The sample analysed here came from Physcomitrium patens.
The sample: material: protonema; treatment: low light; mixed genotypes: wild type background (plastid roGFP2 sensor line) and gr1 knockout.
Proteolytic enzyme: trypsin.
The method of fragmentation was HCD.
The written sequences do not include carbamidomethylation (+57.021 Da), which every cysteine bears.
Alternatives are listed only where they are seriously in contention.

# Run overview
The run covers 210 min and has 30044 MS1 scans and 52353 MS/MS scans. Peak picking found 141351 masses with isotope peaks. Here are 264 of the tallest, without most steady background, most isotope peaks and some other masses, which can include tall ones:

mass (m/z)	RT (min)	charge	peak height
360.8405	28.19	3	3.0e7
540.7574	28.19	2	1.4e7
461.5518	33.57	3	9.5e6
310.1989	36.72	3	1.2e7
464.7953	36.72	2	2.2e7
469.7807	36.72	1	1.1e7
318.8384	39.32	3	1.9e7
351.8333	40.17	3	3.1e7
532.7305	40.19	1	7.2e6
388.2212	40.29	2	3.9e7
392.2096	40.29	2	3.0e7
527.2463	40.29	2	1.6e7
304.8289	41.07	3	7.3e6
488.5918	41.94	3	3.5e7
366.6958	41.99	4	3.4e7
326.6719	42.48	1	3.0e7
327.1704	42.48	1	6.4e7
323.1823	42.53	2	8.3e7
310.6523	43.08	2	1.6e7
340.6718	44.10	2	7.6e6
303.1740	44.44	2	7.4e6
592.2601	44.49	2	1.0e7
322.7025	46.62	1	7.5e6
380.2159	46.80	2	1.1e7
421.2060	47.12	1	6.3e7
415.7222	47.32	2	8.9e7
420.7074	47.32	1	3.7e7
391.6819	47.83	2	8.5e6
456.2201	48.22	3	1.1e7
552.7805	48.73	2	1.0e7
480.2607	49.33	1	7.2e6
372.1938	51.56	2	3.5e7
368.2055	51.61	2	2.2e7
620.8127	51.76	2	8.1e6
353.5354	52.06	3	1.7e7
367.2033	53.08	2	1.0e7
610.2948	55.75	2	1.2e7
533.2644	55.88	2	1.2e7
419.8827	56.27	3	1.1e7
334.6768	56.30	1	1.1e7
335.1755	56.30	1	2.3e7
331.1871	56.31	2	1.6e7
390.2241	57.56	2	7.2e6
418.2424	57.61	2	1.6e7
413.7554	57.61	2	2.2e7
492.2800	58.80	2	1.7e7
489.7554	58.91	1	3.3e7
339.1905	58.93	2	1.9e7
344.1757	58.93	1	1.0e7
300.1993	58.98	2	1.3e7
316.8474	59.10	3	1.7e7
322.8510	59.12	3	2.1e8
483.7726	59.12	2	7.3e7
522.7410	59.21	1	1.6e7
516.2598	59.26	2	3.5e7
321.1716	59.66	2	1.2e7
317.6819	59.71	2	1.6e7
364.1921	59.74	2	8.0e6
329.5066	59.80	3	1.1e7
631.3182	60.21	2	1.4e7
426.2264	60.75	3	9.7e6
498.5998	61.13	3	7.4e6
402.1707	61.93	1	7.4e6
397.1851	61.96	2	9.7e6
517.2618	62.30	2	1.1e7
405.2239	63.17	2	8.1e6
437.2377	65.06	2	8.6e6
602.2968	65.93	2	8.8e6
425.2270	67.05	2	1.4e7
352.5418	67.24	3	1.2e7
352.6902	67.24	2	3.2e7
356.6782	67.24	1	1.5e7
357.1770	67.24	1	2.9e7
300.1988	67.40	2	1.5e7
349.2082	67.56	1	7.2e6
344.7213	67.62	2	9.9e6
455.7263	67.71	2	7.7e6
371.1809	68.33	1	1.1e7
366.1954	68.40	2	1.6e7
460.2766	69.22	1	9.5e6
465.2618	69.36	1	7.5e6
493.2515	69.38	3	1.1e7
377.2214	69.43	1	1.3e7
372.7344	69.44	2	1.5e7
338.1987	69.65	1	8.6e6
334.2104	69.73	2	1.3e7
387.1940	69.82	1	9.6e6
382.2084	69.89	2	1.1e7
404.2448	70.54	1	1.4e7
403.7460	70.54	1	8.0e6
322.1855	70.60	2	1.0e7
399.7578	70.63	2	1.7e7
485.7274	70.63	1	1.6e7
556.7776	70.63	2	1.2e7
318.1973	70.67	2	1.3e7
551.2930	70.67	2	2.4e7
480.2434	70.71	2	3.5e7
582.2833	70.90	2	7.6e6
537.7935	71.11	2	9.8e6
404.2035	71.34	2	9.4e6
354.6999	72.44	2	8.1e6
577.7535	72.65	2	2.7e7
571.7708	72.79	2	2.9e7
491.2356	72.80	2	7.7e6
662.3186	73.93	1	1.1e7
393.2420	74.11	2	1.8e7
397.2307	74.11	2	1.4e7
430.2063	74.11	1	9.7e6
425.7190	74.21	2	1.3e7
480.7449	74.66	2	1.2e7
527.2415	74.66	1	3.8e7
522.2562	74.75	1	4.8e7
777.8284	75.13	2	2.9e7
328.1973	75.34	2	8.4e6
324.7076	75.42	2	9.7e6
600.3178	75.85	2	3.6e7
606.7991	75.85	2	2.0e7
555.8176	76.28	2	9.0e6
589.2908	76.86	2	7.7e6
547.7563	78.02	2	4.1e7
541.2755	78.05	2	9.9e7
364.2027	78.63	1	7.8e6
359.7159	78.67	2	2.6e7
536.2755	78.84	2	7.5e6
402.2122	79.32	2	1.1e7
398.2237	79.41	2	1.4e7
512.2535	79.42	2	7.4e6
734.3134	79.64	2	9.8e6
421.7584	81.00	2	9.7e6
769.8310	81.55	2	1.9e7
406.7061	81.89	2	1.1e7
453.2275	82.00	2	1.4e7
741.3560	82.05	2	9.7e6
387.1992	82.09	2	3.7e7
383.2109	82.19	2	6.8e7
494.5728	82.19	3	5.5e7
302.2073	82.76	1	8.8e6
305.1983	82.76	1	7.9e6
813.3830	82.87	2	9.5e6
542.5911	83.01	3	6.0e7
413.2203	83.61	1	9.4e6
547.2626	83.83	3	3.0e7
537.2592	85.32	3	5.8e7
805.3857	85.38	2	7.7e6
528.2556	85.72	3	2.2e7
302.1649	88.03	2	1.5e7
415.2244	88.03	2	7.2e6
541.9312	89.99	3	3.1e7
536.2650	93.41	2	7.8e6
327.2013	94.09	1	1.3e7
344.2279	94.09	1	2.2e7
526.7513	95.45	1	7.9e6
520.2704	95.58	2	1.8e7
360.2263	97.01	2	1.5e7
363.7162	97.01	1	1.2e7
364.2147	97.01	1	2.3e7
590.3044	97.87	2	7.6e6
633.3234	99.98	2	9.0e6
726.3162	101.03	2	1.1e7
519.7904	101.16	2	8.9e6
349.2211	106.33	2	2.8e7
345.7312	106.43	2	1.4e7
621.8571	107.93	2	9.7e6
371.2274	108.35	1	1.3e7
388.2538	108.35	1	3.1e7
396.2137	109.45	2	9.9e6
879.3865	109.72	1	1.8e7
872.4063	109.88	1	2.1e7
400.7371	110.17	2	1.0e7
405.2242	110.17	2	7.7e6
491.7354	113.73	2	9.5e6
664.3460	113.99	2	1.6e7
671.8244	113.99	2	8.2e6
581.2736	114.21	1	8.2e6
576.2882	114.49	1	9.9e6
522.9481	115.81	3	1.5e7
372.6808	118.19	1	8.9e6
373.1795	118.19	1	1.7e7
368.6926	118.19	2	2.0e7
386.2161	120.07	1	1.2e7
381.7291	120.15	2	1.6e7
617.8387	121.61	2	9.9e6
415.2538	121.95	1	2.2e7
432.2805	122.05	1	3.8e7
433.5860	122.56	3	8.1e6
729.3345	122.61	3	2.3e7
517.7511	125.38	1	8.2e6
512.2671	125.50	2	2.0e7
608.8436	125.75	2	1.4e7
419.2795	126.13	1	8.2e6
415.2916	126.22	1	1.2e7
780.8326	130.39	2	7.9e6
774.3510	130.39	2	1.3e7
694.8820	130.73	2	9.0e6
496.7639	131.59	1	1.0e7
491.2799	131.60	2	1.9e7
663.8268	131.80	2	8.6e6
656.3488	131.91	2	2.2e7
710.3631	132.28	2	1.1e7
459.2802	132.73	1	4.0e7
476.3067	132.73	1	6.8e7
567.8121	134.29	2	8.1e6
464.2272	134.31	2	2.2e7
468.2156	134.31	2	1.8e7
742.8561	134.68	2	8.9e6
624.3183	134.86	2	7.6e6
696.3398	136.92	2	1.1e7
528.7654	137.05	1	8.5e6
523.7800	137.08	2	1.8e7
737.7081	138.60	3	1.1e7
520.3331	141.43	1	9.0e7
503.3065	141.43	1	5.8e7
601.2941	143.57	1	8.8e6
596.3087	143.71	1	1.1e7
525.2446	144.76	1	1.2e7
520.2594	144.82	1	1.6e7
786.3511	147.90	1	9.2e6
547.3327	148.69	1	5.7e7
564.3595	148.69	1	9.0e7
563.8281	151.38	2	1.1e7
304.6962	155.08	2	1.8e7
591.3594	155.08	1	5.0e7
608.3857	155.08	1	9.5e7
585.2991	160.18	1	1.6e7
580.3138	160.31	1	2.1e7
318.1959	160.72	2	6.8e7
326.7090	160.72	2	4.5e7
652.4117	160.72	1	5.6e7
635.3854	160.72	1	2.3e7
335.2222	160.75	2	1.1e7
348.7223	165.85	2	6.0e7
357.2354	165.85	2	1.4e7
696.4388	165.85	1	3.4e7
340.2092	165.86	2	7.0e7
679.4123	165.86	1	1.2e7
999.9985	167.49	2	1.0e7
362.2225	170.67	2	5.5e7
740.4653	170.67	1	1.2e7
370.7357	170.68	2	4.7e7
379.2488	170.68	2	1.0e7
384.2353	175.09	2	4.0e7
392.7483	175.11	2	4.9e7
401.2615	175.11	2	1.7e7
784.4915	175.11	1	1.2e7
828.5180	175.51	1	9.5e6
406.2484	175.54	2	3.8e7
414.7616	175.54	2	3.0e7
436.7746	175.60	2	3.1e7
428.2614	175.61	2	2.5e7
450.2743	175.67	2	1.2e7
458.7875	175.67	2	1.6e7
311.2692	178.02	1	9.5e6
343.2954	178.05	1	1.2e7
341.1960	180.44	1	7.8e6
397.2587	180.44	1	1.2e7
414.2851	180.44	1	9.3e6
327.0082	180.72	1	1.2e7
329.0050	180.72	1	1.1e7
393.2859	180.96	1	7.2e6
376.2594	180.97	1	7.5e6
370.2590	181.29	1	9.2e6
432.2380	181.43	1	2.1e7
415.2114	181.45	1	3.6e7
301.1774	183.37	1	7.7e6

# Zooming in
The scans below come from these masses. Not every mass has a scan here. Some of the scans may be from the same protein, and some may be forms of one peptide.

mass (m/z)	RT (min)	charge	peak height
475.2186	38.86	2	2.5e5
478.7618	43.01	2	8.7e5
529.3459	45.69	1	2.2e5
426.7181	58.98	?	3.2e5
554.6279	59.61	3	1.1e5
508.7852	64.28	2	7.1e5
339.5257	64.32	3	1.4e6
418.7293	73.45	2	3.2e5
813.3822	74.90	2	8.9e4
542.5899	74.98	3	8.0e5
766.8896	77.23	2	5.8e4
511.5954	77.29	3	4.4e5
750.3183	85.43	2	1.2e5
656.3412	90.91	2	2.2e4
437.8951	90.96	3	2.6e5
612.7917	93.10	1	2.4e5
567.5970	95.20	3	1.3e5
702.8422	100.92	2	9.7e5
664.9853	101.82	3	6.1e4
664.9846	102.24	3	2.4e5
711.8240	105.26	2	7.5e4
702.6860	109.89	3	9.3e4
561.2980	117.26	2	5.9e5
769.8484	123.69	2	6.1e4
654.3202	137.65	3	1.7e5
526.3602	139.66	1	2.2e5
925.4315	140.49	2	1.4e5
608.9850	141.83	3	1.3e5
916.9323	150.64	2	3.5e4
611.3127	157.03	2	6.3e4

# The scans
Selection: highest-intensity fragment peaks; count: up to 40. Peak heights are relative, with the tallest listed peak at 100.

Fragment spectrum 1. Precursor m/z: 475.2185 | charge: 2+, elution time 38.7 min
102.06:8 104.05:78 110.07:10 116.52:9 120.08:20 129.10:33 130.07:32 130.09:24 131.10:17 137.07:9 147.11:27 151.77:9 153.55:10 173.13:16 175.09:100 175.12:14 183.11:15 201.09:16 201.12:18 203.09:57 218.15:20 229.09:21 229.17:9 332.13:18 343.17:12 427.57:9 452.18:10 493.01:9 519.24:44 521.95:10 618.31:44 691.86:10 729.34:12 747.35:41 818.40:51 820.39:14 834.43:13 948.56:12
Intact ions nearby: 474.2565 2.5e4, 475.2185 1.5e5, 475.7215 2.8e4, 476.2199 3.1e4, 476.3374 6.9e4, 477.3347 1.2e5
Interpreted peaks:
102.06: immonium E
104.05: immonium M
129.10: y1-H2O
130.09: y1-NH3
147.11: y1
175.09: a2
201.09: int(AE)
201.12: y2-NH3
203.09: b2
218.15: y2
332.13: b3
519.24: y5
618.31: y6
729.34: y7-H2O
747.35: y7
818.40: y8
Peptide candidates:
#1 MAEVGDEAK 99%

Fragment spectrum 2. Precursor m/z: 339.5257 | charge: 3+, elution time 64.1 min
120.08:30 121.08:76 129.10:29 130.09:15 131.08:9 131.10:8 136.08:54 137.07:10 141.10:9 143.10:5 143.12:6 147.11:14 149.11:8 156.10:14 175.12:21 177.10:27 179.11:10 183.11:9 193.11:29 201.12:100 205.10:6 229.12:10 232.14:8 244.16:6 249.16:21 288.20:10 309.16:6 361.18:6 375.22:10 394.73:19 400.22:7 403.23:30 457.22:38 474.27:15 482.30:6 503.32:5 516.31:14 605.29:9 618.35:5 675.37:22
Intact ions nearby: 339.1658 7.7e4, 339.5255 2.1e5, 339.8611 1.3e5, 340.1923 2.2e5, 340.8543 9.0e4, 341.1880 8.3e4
Interpreted peaks:
129.10: y1-H2O
130.09: y1-NH3
147.11: y1
179.11: y3-H2O 2+
201.12: a2
229.12: b2
375.22: y3
394.73: y7 2+
400.22: int(GDKV)
503.32: y4
618.35: y5
675.37: y6
Peptide candidates:
#1 DILGDKVEK 99%

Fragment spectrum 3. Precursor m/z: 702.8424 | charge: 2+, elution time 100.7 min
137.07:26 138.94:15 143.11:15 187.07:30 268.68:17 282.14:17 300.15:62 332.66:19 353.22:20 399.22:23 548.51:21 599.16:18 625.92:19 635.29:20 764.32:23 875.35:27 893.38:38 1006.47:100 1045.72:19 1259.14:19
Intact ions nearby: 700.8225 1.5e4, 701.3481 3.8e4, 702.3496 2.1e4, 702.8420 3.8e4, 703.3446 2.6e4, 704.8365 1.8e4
Interpreted peaks:
187.07: b2
282.14: b3-H2O
300.15: b3
399.22: b4
635.29: y5
764.32: y6
875.35: y7-H2O
893.38: y7
1006.47: y8
Peptide candidates:
#1 EGLVLEETEEEK 99%

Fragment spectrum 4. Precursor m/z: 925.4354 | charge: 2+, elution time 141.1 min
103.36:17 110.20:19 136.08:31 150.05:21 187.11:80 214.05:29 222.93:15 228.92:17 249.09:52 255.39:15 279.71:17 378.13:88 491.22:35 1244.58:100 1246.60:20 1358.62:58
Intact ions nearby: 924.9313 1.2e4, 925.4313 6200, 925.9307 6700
Interpreted peaks:
249.09: b2
378.13: b3
491.22: b4
1244.58: y10
1358.62: y11
Peptide candidates:
#1 TM(+15.99)EINPDNQIMEELR with an M+1 precursor 80%

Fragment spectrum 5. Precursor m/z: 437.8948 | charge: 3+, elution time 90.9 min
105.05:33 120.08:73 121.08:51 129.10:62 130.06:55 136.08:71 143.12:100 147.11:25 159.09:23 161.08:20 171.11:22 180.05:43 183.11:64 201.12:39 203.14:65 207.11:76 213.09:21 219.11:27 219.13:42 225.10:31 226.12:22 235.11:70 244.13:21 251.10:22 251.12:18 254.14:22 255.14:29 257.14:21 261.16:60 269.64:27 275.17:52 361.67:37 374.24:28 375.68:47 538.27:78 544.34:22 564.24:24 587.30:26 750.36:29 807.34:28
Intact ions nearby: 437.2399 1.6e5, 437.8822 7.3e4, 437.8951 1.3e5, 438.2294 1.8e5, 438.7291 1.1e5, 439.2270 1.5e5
Interpreted peaks:
129.10: y1-H2O
147.11: y1
159.09: immonium W
201.12: a2
244.13: y2-NH3
261.16: y2
374.24: y3
544.34: y5
564.24: b5-H2O
807.34: b7-H2O
Peptide candidates:
#1 EVSHEWGLINK 90%

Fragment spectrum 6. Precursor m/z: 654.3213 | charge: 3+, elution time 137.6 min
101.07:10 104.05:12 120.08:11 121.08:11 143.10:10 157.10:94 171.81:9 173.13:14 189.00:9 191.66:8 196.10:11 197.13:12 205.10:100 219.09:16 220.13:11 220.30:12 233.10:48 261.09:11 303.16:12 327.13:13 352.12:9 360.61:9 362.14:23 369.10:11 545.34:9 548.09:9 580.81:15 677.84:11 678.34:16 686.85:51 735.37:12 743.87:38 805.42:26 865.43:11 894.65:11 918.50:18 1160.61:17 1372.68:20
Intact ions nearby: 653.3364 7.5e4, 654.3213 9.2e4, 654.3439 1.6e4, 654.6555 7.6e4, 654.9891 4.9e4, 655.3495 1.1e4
Interpreted peaks:
101.07: immonium Q
104.05: immonium M
205.10: a2
233.10: b2
261.09: int(ME)
327.13: int(NPD)
362.14: b3
545.34: y4
580.81: y9 2+
677.84: y11-H2O 2+
678.34: y11-NH3 2+
686.85: y11 2+
735.37: y12-NH3 2+
743.87: y12 2+
805.42: y6
918.50: y7
1160.61: y9
1372.68: y11
Peptide candidates:
#1 TMEINPDNQIMEELRK 99%

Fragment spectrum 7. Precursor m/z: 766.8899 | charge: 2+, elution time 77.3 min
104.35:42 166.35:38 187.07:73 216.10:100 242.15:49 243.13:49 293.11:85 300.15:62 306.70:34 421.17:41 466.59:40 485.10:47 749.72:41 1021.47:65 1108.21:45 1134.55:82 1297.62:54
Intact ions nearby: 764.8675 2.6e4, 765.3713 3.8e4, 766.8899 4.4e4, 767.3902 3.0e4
Relative to scan 3, this peptide measures about 128.10 Da heavier. Shared peaks include that scan's b2 and b3. Shifted by that mass: scan 3's y7 to 1021.47 (y8 here), y8 to 1134.55 (y9 here).
Interpreted peaks:
187.07: b2
300.15: b3
1021.47: y8
1134.55: y9
Peptide candidates:
#1 EGLVLEETEEEKK 90%

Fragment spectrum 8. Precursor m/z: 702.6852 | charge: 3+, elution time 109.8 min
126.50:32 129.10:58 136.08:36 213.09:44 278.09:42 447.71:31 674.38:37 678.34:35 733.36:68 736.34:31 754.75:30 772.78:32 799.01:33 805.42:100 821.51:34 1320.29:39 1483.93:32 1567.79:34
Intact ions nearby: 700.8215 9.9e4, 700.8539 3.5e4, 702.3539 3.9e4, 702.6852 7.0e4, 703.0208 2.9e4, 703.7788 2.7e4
Interpreted peaks:
129.10: y1-H2O
674.38: y5
678.34: y11-NH3 2+
733.36: b6
805.42: y6
Peptide candidates:
#1 KTM(+15.99)EINPDNQIMEELRK with an M+1 precursor 60%

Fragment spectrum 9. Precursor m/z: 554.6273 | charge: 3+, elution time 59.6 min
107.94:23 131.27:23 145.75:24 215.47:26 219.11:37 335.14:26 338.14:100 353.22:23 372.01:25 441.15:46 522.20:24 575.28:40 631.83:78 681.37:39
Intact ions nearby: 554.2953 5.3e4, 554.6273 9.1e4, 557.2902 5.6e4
Interpreted peaks:
575.28: y9 2+
631.83: y10 2+
681.37: y11 2+
Peptide candidates:
#1 EGLVLEETEEEKKK with an M+1 precursor 60%

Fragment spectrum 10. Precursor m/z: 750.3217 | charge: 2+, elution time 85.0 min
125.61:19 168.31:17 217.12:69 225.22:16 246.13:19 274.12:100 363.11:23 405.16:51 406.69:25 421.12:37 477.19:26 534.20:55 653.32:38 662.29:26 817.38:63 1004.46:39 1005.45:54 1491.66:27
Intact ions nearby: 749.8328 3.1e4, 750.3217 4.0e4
Interpreted peaks: no ion series assigned
Peptide candidates: no peptide assigned

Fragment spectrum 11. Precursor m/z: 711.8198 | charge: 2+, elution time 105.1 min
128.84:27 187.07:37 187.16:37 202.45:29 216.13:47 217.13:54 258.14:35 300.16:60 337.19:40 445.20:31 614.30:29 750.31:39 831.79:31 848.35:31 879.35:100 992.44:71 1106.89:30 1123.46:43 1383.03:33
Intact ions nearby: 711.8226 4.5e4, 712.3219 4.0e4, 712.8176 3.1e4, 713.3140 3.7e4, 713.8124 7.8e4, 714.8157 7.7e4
Interpreted peaks:
187.07: b2
258.14: y2-H2O
300.16: b3
750.31: y6
879.35: y7
992.44: y8
Peptide candidates:
#1 EGLMLEDTEEEK 90%

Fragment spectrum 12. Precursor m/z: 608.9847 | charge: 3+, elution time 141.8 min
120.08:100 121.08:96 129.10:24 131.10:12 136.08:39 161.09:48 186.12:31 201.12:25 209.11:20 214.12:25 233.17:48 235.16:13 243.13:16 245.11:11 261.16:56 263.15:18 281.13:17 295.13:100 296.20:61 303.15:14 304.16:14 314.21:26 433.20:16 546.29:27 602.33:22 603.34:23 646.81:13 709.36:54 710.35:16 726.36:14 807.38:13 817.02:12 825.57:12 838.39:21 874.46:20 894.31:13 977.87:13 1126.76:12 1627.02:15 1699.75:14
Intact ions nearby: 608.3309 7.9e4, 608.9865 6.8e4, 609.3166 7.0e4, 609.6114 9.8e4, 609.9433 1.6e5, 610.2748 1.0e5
Interpreted peaks:
120.08: immonium F
136.08: immonium Y
233.17: a2
261.16: b2
304.16: y2
433.20: y3
546.29: y4
709.36: y5
726.36: y11 2+
838.39: y6
874.46: b7
Peptide candidates:
#1 LFLKEDQLEYLEER 99%

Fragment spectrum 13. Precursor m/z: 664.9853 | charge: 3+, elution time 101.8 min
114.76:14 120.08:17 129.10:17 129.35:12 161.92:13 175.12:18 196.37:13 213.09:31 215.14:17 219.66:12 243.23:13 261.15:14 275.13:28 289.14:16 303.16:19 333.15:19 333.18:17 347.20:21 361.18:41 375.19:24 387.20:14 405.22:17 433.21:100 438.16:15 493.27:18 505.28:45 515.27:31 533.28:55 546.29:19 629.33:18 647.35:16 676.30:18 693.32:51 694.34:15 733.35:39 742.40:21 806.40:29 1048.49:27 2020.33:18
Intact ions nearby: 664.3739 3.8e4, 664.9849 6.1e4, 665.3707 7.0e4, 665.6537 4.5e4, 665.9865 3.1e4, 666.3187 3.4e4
Interpreted peaks:
175.12: y1
546.29: y4
629.33: y5-CH4SO
676.30: y5-NH3
693.32: y5
733.35: b6
806.40: y6
1048.49: y8
Peptide candidates:
#1 KTM(+15.99)EINPDNQIM(+15.99)EELR 90%

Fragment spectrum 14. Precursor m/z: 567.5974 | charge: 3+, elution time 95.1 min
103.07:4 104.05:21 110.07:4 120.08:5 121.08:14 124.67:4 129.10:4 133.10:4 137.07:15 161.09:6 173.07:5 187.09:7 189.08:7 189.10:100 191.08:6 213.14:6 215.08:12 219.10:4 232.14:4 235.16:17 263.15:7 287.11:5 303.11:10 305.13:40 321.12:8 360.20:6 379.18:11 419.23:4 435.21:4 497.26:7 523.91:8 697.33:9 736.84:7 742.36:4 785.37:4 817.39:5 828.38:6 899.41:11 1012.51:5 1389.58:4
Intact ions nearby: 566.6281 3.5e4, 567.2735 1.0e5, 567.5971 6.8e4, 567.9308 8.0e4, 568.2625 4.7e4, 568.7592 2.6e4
Interpreted peaks:
104.05: immonium M
110.07: immonium H
232.14: y2
360.20: y3
497.26: y4
523.91: y14 3+
697.33: y6
736.84: y13 2+
785.37: y14 2+
828.38: y7
899.41: y8
Peptide candidates:
#1 MPTETELAMAEHQGR 99%

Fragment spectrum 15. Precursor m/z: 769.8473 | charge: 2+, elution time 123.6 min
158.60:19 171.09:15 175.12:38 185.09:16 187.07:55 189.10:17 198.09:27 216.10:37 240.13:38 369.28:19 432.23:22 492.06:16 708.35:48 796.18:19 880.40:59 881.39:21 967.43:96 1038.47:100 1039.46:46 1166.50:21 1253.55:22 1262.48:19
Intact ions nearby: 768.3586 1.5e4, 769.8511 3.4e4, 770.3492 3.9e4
Interpreted peaks:
175.12: y1
187.07: b2
198.09: int(SQ-H2O)
216.10: int(SQ)
432.23: y3
708.35: y5
880.40: y7
967.43: y8
1038.47: y9
1253.55: y11
Peptide candidates:
#1 EGVSQASGDFEAWR 99%

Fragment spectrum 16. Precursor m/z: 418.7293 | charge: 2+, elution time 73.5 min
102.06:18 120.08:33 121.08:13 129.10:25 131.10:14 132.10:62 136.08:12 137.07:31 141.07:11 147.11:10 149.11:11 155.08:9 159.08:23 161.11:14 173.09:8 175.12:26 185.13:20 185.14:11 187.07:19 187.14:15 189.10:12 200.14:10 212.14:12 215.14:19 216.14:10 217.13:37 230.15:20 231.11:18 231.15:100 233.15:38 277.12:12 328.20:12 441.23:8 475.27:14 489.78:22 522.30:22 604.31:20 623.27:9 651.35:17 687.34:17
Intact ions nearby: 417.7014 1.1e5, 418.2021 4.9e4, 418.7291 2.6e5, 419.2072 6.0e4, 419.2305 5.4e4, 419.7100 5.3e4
Interpreted peaks:
102.06: immonium E
120.08: immonium F
132.10: y1
200.14: b2
215.14: y2-H2O
233.15: y2
328.20: b3
475.27: b4
604.31: b5
687.34: b6-H2O
Peptide candidates:
#1 KAQFETL 98%

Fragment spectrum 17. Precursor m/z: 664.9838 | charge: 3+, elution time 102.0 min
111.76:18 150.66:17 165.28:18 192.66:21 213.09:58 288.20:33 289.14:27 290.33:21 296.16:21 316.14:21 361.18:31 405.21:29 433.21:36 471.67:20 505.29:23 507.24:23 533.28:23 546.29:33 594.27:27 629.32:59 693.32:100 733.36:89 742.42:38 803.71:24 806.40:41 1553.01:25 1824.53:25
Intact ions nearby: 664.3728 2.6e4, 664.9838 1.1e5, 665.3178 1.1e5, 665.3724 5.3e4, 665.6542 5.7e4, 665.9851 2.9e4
Same precursor as scan 13 and at about the same time. Recurring here: scan 13's b6, y4, y5 and y6.
Interpreted peaks:
288.20: y2
546.29: y4
594.27: b10 2+
629.32: y5-CH4SO
693.32: y5
733.36: b6
806.40: y6
Peptide candidates:
#1 KTM(+15.99)EINPDNQIM(+15.99)EELR 90%

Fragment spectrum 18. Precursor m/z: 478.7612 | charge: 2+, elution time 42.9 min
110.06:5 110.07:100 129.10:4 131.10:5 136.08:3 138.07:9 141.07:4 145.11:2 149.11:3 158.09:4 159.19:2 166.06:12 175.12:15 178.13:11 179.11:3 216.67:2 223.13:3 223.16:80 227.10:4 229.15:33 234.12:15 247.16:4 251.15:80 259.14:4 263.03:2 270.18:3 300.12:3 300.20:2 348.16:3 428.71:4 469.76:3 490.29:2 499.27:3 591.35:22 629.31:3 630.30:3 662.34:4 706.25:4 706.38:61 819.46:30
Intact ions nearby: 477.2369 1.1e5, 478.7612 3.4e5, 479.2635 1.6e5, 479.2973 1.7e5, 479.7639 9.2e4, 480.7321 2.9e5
Interpreted peaks:
110.07: immonium H
158.09: y1-NH3
175.12: y1
223.16: a2
251.15: b2
259.14: y2-NH3
348.16: b3-H2O
469.76: precursor-H2O 2+
490.29: y4
591.35: y5
706.38: y6
819.46: y7
Peptide candidates:
#1 HIDTTLTR 99%

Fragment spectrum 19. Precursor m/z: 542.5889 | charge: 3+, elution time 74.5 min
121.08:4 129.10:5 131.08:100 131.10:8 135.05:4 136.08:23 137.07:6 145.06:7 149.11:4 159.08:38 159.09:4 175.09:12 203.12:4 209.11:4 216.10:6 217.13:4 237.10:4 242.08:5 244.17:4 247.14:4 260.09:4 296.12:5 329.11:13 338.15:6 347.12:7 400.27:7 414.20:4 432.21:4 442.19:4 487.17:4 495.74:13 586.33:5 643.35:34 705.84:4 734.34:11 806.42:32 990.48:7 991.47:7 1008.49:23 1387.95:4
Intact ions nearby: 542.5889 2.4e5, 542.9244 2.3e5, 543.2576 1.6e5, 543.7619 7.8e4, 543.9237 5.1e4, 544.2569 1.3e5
Interpreted peaks:
129.10: y1-H2O
136.08: immonium Y
159.09: immonium W
242.08: int(GSD-H2O)
244.17: y2
260.09: int(GSD)
347.12: int(SGSD)
400.27: y3
586.33: y5
643.35: y6
806.42: y7
Peptide candidates:
#1 SSGSDSIWYGADRPK 90%

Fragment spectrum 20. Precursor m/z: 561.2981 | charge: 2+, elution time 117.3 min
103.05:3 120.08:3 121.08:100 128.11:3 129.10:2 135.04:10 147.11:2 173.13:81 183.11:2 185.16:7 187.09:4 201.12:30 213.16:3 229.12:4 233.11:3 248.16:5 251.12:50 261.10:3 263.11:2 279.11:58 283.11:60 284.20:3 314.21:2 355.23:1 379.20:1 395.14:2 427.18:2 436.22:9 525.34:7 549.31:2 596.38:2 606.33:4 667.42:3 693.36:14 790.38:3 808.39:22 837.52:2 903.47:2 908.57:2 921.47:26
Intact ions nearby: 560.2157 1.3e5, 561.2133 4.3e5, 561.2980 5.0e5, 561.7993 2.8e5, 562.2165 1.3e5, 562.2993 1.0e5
Interpreted peaks:
129.10: y1-H2O
147.11: y1
173.13: a2
183.11: b2-H2O
201.12: b2
248.16: y2
314.21: b3
379.20: y3
436.22: y4
549.31: y5
606.33: y6
693.36: y7
790.38: y8-H2O
808.39: y8
903.47: y9-H2O
921.47: y9
Peptide candidates:
#1 SIIDSGIGMTK 99%

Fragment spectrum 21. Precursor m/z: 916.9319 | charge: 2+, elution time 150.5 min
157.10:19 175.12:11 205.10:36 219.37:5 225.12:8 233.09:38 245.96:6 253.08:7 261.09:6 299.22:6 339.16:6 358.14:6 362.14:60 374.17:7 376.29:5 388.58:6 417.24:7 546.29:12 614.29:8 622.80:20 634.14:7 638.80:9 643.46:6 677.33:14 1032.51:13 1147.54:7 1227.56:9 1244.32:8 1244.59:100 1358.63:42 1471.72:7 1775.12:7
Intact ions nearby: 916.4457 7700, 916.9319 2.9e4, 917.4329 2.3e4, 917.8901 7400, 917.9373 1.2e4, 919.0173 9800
Compared with scan 6, this peptide measures about 128.09 Da lighter. The peaks in common include that scan's b2 and b3. Shifted by that mass, divided by the ion's charge: scan 6's y6 to 677.33 (y5 here), y9 to 1032.51 (y8 here), y11 to 1244.59 (y10 here), y11 2+ to 622.80 (y10 2+ here).
Interpreted peaks:
175.12: y1
205.10: a2
233.09: b2
261.09: int(ME)
358.14: int(DNQ)
362.14: b3
374.17: int(MEI)
546.29: y4
614.29: y10-NH3 2+
622.80: y10 2+
677.33: y5
1032.51: y8
1147.54: y9
1227.56: y10-NH3
1244.59: y10
1358.63: y11
1471.72: y12
Peptide candidates:
#1 TMEINPDNQIMEELR 99%

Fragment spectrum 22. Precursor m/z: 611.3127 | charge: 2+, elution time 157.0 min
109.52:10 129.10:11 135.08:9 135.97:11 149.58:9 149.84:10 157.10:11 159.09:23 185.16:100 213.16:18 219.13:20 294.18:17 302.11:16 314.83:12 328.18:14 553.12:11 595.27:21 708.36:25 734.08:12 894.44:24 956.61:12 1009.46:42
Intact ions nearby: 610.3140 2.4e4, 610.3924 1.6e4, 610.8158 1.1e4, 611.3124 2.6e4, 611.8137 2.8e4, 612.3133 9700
Interpreted peaks:
129.10: y1-H2O
159.09: immonium W
185.16: a2
213.16: b2
294.18: y2
302.11: int(DW)
328.18: b3
595.27: y5
708.36: y6
894.44: y7
1009.46: y8
Peptide candidates:
#1 IVDWLADDFK 99%

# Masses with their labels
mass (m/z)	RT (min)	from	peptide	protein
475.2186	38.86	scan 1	MAEVGDEAK	Uncharacterized protein (A0A2K1KBS1)
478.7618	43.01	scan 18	HIDTTLTR	Uncharacterized protein (A0A2K1KBS1)
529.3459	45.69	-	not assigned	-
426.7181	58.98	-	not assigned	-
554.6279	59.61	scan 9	EGLVLEETEEEKKK with an M+1 precursor (uncertain)	Histidine kinase/HSP90-like ATPase domain-containing protein (A9TFM2), if the peptide is right
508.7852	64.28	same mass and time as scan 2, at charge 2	DILGDKVEK	Histidine kinase/HSP90-like ATPase domain-containing protein (A9TFM2)
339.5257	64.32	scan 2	DILGDKVEK	Histidine kinase/HSP90-like ATPase domain-containing protein (A9TFM2)
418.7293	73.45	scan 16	KAQFETL	a variant or close relative of Histidine kinase/HSP90-like ATPase domain-containing protein (A9TFM2)
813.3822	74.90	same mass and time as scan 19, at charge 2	SSGSDSIWYGADRPK	a variant or close relative of PHYPADRAFT_124625
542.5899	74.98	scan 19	SSGSDSIWYGADRPK	a variant or close relative of PHYPADRAFT_124625
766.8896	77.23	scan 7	EGLVLEETEEEKK	Histidine kinase/HSP90-like ATPase domain-containing protein (A9TFM2)
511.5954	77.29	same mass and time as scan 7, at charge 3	EGLVLEETEEEKK	Histidine kinase/HSP90-like ATPase domain-containing protein (A9TFM2)
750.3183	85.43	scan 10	not assigned	-
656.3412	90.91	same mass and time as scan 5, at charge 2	EVSHEWGLINK	a variant or close relative of Histidine kinase/HSP90-like ATPase domain-containing protein (A9TFM2)
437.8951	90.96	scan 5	EVSHEWGLINK	a variant or close relative of Histidine kinase/HSP90-like ATPase domain-containing protein (A9TFM2)
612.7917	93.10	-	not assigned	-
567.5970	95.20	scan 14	MPTETELAMAEHQGR	NAD(P)H dehydrogenase (quinone) (A9U3P8)
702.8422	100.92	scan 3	EGLVLEETEEEK	Histidine kinase/HSP90-like ATPase domain-containing protein (A9TFM2)
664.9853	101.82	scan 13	KTM(+15.99)EINPDNQIM(+15.99)EELR	Histidine kinase/HSP90-like ATPase domain-containing protein (A9TFM2)
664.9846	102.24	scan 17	KTM(+15.99)EINPDNQIM(+15.99)EELR	Histidine kinase/HSP90-like ATPase domain-containing protein (A9TFM2)
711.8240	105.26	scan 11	EGLMLEDTEEEK	a variant or close relative of Histidine kinase/HSP90-like ATPase domain-containing protein (A9TFM2)
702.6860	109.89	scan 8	KTM(+15.99)EINPDNQIMEELRK with an M+1 precursor (uncertain)	Histidine kinase/HSP90-like ATPase domain-containing protein (A9TFM2), if the peptide is right
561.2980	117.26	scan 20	SIIDSGIGMTK	Histidine kinase/HSP90-like ATPase domain-containing protein (A9TFM2)
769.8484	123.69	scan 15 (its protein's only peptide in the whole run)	EGVSQASGDFEAWR	Carboxymethylenebutenolidase homolog (A0A7I4A1N1) (rests on one peptide)
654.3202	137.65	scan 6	TMEINPDNQIMEELRK	Histidine kinase/HSP90-like ATPase domain-containing protein (A9TFM2)
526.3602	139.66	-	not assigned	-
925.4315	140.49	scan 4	TM(+15.99)EINPDNQIMEELR with an M+1 precursor (uncertain)	Histidine kinase/HSP90-like ATPase domain-containing protein (A9TFM2), if the peptide is right
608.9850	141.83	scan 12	LFLKEDQLEYLEER	a variant or close relative of Histidine kinase/HSP90-like ATPase domain-containing protein (A9TFM2)
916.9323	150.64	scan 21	TMEINPDNQIMEELR	Histidine kinase/HSP90-like ATPase domain-containing protein (A9TFM2)
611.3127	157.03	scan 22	IVDWLADDFK	Uncharacterized protein (A0A2K1KBS1)

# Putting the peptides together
- Scans 1, 18 and 22: 3 peptides of Uncharacterized protein (LOC112284738, A0A2K1KBS1). These scans cover residues 154-162, 308-317 and 367-374 of its 714 residues.
- Scans 2, 3, 5, 6, 7, 11, 12, 13, 16, 17, 20 and 21: 11 peptides of Histidine kinase/HSP90-like ATPase domain-containing protein (LOC112286538, A9TFM2) or of its close relatives. Scans 4, 8 and 9 may belong here too.